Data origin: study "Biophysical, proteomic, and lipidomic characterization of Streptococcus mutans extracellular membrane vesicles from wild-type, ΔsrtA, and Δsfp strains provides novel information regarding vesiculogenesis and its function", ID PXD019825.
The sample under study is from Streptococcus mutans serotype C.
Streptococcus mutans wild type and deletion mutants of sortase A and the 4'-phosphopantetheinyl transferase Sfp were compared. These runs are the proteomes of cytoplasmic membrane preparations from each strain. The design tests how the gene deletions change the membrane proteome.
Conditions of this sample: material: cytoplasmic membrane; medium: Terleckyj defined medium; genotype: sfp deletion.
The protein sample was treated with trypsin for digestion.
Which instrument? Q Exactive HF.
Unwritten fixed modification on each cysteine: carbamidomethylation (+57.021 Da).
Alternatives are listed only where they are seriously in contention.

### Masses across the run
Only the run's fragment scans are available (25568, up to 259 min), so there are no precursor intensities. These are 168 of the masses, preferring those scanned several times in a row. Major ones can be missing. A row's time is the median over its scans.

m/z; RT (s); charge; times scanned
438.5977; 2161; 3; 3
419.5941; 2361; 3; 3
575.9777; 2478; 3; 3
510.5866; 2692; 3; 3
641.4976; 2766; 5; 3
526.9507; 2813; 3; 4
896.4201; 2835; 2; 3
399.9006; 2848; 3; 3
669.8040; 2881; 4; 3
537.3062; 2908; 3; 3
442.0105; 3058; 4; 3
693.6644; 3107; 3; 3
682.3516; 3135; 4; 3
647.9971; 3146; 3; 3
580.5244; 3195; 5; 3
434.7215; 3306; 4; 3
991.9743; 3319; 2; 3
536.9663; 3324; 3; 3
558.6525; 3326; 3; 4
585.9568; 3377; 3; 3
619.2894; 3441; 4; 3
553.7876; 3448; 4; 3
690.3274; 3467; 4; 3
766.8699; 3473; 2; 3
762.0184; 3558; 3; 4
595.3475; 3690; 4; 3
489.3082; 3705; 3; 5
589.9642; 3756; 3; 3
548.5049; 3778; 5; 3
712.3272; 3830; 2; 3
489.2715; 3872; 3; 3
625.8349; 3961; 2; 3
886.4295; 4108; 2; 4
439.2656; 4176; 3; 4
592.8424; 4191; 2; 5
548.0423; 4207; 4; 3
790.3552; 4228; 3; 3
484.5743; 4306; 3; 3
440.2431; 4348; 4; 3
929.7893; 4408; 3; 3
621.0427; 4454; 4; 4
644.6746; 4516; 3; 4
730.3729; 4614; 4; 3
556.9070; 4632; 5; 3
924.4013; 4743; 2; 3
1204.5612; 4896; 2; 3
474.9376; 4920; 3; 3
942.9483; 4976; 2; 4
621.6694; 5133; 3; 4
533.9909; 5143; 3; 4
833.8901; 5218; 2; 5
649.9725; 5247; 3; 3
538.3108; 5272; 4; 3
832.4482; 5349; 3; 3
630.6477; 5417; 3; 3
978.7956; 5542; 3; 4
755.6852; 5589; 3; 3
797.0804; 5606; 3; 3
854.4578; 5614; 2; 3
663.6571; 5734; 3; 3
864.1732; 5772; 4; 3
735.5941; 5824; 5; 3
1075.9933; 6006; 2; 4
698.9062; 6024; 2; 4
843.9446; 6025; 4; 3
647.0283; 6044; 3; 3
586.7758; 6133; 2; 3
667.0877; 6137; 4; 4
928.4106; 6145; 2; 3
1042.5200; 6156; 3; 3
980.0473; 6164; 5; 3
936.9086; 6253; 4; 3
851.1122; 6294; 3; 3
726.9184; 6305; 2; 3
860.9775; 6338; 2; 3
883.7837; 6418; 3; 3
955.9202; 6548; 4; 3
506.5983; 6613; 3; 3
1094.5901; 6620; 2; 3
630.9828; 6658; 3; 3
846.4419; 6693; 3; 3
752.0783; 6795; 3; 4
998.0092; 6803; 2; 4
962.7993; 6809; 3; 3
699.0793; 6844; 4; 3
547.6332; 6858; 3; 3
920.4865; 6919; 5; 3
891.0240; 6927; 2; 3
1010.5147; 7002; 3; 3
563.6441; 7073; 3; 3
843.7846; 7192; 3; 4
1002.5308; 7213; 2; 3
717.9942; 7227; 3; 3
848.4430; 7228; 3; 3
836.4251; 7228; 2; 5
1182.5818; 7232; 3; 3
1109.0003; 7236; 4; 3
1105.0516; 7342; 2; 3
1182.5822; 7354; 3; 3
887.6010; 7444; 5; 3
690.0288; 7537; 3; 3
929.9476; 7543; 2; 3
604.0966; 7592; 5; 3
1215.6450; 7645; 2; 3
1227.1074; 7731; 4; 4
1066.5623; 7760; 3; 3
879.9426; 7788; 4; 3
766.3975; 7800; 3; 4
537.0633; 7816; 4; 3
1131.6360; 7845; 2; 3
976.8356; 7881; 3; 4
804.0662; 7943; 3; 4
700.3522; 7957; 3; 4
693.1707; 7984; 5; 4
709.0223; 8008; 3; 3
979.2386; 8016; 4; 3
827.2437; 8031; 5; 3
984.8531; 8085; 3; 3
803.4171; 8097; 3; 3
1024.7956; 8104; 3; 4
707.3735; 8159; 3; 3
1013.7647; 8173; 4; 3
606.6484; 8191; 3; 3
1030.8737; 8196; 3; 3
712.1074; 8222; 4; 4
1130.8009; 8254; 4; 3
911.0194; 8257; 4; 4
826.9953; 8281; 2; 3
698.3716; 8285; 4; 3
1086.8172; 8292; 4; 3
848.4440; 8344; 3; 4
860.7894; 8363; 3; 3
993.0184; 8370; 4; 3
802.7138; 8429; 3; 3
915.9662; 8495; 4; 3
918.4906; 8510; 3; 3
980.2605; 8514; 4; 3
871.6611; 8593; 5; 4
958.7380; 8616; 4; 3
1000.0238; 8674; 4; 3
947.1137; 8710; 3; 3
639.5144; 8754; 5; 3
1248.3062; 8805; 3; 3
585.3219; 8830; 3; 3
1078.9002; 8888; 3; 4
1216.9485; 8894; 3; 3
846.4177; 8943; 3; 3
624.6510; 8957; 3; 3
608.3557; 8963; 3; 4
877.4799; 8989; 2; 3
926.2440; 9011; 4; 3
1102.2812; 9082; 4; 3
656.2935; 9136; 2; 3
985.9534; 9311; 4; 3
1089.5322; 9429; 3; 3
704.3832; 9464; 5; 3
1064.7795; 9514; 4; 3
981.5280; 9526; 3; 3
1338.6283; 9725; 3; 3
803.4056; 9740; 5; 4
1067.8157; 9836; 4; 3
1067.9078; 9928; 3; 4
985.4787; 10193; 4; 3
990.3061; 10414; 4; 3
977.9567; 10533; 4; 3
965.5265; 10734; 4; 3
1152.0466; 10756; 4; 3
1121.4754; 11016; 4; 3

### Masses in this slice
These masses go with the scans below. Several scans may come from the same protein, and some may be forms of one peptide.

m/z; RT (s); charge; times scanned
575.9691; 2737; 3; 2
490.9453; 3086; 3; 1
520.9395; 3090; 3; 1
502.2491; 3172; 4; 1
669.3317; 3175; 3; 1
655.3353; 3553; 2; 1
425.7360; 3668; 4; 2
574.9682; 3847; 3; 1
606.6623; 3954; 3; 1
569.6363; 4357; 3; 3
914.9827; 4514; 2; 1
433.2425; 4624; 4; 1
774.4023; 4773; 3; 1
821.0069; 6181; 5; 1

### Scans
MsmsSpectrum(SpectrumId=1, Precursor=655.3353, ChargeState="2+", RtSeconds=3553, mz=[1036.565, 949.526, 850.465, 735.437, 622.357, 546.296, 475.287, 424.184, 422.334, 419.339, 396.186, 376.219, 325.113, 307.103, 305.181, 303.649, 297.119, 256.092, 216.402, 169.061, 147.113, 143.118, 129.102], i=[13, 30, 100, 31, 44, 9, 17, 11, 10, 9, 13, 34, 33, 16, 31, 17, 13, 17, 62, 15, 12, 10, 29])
Labelled peaks:
- y1-H2O, 129.102
- y1, 147.113
- b2-H2O, 169.061
- b3-H2O, 256.092
- y3, 305.181
- y4, 376.219
- y5, 475.287
- y6, 622.357
- y7, 735.437
- y8, 850.465
- y9, 949.526
- y10, 1036.565
Assignment: EGSSVDIFVASAK
Confidence in the match: 99%
Source protein: Serine/threonine-protein kinase StkP (pknB, A0AAX1K050)

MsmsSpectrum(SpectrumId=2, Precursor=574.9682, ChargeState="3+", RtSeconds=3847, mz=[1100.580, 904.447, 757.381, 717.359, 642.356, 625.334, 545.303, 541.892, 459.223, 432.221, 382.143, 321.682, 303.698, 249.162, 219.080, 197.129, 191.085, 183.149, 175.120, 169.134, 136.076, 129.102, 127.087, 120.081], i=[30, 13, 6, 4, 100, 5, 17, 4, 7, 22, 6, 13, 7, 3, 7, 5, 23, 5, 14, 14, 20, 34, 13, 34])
Labelled peaks:
- F immonium, 120.081
- Y immonium, 136.076
- int PV-CO, 169.134
- y1, 175.120
- a2, 191.085
- int PV, 197.129
- b2, 219.080
- y5 2+, 321.682
- b3, 382.143
- y3, 432.221
- int PVFD, 459.223
- y4, 545.303
- y5-NH3, 625.334
- y5, 642.356
- y6, 757.381
- y7, 904.447
- y9, 1100.580
Assignment: M[Oxidation]AYLKPVFDPIQER
Confidence in the match: 99%
Source protein: Membrane protein insertase YidC 2 (yidC2, Q8DSP8)

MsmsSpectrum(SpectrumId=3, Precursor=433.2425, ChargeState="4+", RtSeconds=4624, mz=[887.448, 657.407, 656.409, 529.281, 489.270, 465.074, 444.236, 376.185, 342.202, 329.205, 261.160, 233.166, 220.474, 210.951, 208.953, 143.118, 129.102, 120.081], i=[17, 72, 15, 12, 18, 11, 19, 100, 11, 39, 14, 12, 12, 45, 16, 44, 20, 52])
Labelled peaks:
- F immonium, 120.081
- a2, 233.166
- b2, 261.160
- y5 2+, 329.205
- int LDL, 342.202
- b3, 376.185
- y7 2+, 444.236
- b4, 489.270
- y9 2+, 529.281
- y5, 657.407
- y7, 887.448
Assignment: FLDLLAGIDDPEKKR
Confidence in the match: 90%
Source protein: GMP synthase [glutamine-hydrolyzing] (guaA, Q8DU81)

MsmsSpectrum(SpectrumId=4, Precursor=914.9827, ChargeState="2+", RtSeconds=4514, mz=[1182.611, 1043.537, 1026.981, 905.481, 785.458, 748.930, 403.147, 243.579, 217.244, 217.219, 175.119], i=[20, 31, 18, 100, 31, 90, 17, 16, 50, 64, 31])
Labelled peaks:
- y1, 175.119
- b4, 403.147
- y14 2+, 748.930
- y8, 785.458
- prec-H2O 2+, 905.481
- y10, 1043.537
- y11-NH3, 1182.611
Assignment: ESDAILREEIAAAGLNR picked at isotope +1
Confidence in the match: 90%
Source protein: GMP synthase [glutamine-hydrolyzing] (guaA, Q8DU81)

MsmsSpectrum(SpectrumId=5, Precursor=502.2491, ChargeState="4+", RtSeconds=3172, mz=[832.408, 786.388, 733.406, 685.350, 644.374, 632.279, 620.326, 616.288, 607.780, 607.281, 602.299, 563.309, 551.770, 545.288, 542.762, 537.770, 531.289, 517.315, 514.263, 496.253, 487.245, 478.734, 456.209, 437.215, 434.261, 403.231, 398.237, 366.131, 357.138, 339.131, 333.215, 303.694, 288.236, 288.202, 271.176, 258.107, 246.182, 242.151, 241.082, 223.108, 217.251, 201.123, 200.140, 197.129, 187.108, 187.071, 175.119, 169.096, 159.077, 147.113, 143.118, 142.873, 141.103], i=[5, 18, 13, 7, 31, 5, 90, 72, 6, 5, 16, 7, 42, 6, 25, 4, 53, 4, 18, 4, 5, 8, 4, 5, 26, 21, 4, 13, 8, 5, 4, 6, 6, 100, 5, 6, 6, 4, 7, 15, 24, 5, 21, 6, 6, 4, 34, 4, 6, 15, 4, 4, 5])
Labelled peaks:
- y1, 175.119
- b2-H2O, 197.129
- int LQ, 242.151
- int QE, 258.107
- y2-NH3, 271.176
- y2, 288.202
- y3, 403.231
- b7 2+, 437.215
- b8-H2O 2+, 478.734
- y4-NH3, 514.263
- y4, 531.289
- b9-H2O 2+, 542.762
- b9 2+, 551.770
- b10-H2O 2+, 607.281
- b10-NH3 2+, 607.780
- b10 2+, 616.288
- y5, 644.374
- b6, 786.388
Assignment: LTDRYHSTQEMLQDLR
Confidence in the match: 99%
Source protein: Serine/threonine-protein kinase StkP (pknB, A0AAX1K050)
Looks chimeric with: AKQLFKEGLQEIGETSVK (4+, m/z 502.03): y1 147.113, b2 200.140, y2 246.182, y3 333.215, y4 434.261, y6 620.326, y7 733.406

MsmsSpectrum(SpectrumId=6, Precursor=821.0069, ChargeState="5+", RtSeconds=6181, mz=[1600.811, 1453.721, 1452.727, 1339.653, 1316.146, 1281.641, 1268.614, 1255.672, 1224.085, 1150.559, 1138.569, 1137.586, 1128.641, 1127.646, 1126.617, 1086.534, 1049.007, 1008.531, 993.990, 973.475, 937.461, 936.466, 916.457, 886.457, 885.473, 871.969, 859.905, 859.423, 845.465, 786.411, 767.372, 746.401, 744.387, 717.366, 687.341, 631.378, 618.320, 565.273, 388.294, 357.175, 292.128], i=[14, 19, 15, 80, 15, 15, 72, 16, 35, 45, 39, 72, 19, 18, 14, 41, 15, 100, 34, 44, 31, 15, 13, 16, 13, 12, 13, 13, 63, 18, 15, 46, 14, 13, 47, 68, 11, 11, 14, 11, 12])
Labelled peaks:
- int ELN, 357.175
- y3, 388.294
- y6, 631.378
- y7, 746.401
- y8, 845.465
- y9, 1008.531
- b20-NH3 2+, 1086.534
- y10, 1137.586
- y11, 1268.614
- b24-H2O 2+, 1316.146
- y12, 1339.653
- y13, 1452.727
- y13 isotope, 1453.721
Assignment: AMAELNHPNIVAIRDIGEEDGQQFLAMEYVDGADLKK
Confidence in the match: 90%
Source protein: Serine/threonine-protein kinase StkP (pknB, A0AAX1K050)

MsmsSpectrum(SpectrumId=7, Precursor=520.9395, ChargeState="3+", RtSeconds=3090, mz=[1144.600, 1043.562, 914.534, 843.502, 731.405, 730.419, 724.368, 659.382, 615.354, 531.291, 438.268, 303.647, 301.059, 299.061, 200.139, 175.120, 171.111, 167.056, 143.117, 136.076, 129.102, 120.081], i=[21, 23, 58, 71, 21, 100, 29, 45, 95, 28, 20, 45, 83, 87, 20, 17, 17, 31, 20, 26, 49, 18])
Labelled peaks:
- a2, 143.117
- b2, 171.111
- y1, 175.120
- int AK, 200.139
- y4, 531.291
- y5, 659.382
- y13 2+, 724.368
- y6, 730.419
- y7, 843.502
- y8, 914.534
Assignment: LGDMTEAIAKENLR
Confidence in the match: 99%
Source protein: Helix-turn-helix transcriptional regulator (IGS65_004060, A0AAX1K4L2)

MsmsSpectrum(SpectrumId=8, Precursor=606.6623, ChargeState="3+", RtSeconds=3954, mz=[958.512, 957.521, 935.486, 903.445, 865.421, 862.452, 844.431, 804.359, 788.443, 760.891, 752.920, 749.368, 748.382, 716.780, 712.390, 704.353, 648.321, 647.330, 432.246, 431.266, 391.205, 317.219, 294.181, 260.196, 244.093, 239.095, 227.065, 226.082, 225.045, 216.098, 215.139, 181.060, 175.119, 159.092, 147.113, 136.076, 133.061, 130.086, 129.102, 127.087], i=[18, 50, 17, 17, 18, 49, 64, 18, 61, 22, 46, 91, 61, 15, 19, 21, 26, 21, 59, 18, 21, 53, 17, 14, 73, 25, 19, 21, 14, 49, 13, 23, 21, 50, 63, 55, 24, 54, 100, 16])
Labelled peaks: nothing assigned
Assignment: no reliable match

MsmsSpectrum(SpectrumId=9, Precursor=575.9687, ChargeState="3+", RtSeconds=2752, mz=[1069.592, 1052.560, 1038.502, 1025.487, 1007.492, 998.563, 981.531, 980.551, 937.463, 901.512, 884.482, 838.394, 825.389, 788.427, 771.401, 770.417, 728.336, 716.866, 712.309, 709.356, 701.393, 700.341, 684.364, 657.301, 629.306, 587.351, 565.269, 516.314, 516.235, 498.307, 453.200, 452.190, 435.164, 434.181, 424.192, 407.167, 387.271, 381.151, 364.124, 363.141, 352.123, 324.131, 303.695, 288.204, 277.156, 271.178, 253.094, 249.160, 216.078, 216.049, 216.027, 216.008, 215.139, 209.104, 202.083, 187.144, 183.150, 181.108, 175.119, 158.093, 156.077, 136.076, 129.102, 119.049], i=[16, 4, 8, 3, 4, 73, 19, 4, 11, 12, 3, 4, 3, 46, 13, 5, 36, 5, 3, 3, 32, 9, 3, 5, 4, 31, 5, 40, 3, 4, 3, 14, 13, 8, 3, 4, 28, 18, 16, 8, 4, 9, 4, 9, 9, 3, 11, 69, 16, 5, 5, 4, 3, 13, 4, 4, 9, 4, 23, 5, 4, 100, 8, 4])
Labelled peaks:
- Y immonium, 136.076
- y1-NH3, 158.093
- y1, 175.119
- int HA-CO, 181.108
- int SN, 202.083
- int HA, 209.104
- a2, 249.160
- int DH, 253.094
- y2-NH3, 271.178
- b2, 277.156
- y2, 288.204
- int DHA, 324.131
- int QDH, 381.151
- y3, 387.271
- int QDHA, 452.190
- y4-H2O, 498.307
- y4, 516.314
- y5, 587.351
- a5, 629.306
- b5, 657.301
- y6-NH3, 684.364
- a6, 700.341
- y6, 701.393
- y13-NH3 2+, 716.866
- b6, 728.336
- y7-H2O, 770.417
- y7-NH3, 771.401
- y7, 788.427
- b7, 825.389
- y8-NH3, 884.482
- y8, 901.512
- y9-H2O, 980.551
- y9-NH3, 981.531
- y9, 998.563
- b9-H2O, 1007.492
- y10, 1069.592
Assignment: YIQDHAPLSNAEVIR
Confidence in the match: 99%
Source protein: Serine/threonine-protein kinase StkP (pknB, A0AAX1K050)

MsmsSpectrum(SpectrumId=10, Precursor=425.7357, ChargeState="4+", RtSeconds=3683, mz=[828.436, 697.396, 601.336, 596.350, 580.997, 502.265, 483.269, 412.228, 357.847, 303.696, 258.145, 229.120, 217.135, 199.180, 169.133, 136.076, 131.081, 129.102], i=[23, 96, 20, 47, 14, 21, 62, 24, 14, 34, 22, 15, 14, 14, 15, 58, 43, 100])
Labelled peaks:
- y1-H2O, 129.102
- a2, 217.135
- y2-NH3, 258.145
- y3, 412.228
- y4, 483.269
- b4, 502.265
- y5, 596.350
- b5, 601.336
- y6, 697.396
- y7, 828.436
Assignment: IMKEVLSAMTLAHQK
Confidence in the match: 99%
Source protein: Serine/threonine-protein kinase StkP (pknB, A0AAX1K050)

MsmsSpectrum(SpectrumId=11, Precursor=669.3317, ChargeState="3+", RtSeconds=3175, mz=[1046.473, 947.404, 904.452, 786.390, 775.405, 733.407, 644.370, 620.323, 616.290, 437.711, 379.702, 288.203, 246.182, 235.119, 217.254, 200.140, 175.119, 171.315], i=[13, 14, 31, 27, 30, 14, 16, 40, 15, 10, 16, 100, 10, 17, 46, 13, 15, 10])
Same neutral mass as scan 5, at another charge and at about the same time. Shared peaks include scan 5's b6, b10 2+, y1, y2 and y5.
Labelled peaks:
- y1, 175.119
- y2, 288.203
- y6-NH3 2+, 379.702
- b10 2+, 616.290
- y5, 644.370
- y6, 775.405
- b6, 786.390
- y7, 904.452
Assignment: LTDRYHSTQEMLQDLR
Confidence in the match: 90%
Source protein: Serine/threonine-protein kinase StkP (pknB, A0AAX1K050)

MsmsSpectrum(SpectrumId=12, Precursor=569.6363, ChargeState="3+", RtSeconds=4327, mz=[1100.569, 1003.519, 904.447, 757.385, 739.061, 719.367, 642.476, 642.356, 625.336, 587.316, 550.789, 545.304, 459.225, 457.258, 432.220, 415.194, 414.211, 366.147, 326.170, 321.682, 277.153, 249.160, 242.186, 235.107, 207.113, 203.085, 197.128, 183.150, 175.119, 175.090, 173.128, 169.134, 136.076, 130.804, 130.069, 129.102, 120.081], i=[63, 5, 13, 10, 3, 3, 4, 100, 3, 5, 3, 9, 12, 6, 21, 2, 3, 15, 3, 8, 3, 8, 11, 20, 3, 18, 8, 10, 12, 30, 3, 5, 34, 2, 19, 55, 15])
Compared with scan 2, this peptide measures about 16.00 Da lighter. The peaks in common include that scan's y1, y3, y4, y5, y5 2+, y6, y7 and y9. Moved by the same mass: scan 2's b2 to 203.085, b3 to 366.147.
Labelled peaks:
- F immonium, 120.081
- Y immonium, 136.076
- int PV-CO, 169.134
- a2, 175.090
- y1, 175.119
- int PV, 197.128
- b2, 203.085
- int AY-CO, 207.113
- int AY, 235.107
- int LK, 242.186
- int YL-CO, 249.160
- int YL, 277.153
- y5 2+, 321.682
- int DPI, 326.170
- b3, 366.147
- y3-H2O, 414.211
- y3-NH3, 415.194
- y3, 432.220
- int PVFD, 459.225
- y4, 545.304
- y9 2+, 550.789
- y5-NH3, 625.336
- y5, 642.356
- y6, 757.385
- y7, 904.447
- y8, 1003.519
- y9, 1100.569
Assignment: MAYLKPVFDPIQER
Confidence in the match: 99%
Source protein: Membrane protein insertase YidC 2 (yidC2, Q8DSP8)

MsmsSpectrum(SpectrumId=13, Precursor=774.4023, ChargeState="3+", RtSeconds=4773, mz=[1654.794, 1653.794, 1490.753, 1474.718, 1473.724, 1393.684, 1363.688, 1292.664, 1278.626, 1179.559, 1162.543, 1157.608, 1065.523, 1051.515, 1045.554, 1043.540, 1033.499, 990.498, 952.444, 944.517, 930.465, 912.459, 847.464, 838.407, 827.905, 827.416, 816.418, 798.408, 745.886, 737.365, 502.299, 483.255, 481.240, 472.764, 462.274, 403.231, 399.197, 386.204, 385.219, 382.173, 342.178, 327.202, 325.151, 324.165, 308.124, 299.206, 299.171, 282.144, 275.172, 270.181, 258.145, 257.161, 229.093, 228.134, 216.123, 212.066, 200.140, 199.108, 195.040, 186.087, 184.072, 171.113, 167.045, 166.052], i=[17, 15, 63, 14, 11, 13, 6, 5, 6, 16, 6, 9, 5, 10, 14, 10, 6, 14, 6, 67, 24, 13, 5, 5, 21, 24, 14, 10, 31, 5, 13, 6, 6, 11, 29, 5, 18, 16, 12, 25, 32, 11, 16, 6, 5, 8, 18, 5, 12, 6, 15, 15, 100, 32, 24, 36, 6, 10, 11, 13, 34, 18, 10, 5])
Labelled peaks: nothing assigned
Assignment: none found

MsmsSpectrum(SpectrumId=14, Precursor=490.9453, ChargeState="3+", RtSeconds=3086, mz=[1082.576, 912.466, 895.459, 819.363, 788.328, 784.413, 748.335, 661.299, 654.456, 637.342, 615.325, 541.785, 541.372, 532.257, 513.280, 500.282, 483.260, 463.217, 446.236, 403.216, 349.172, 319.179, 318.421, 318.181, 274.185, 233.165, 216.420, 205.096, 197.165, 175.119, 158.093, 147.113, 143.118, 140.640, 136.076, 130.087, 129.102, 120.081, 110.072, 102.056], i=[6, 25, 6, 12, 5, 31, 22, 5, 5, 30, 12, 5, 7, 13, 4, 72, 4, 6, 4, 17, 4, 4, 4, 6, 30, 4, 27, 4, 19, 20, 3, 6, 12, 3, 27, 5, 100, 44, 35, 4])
Labelled peaks:
- E immonium, 102.056
- H immonium, 110.072
- F immonium, 120.081
- y1-NH3, 158.093
- y1, 175.119
- int FG, 205.096
- y2, 274.185
- int IFG, 318.181
- y5 2+, 319.179
- int FGIQ, 446.236
- y4-NH3, 483.260
- y4, 500.282
- y8 2+, 513.280
- y9 2+, 541.785
- y10 2+, 615.325
- y5, 637.342
- y6, 784.413
- y7, 912.466
- y9, 1082.576
Assignment: KIFGIQFHPEVR
Confidence in the match: 99%
Source protein: GMP synthase [glutamine-hydrolyzing] (guaA, Q8DU81)

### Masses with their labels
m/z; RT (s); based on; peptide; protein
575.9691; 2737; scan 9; YIQDHAPLSNAEVIR; pknB
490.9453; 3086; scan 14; KIFGIQFHPEVR; guaA
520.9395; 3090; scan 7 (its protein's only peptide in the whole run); LGDMTEAIAKENLR; Helix-turn-helix transcriptional regulator (A0AAX1K4L2) (rests on one peptide)
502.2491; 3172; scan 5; LTDRYHSTQEMLQDLR; pknB
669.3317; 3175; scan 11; LTDRYHSTQEMLQDLR; pknB
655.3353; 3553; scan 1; EGSSVDIFVASAK; pknB
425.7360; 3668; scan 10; IMKEVLSAMTLAHQK; pknB
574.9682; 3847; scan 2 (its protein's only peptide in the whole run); M[Oxidation]AYLKPVFDPIQER; yidC2 (rests on one peptide)
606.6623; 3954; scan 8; unlabelled; -
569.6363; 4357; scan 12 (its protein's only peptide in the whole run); MAYLKPVFDPIQER; yidC2 (rests on one peptide)
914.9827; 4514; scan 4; ESDAILREEIAAAGLNR picked at isotope +1; guaA
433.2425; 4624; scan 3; FLDLLAGIDDPEKKR; guaA
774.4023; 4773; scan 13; unlabelled; -
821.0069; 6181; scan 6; AMAELNHPNIVAIRDIGEEDGQQFLAMEYVDGADLKK; pknB

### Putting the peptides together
- Scans 1, 5, 6, 9, 10 and 11: 5 peptides of Serine/threonine-protein kinase StkP (pknB, A0AAX1K050). These scans cover residues 64-130, 255-270 and 423-435 of its 616 residues.
- Scans 3, 4 and 14: 3 peptides of GMP synthase [glutamine-hydrolyzing] (guaA, Q8DU81). These scans cover residues 169-180, 289-303 and 418-434 of its 517 residues.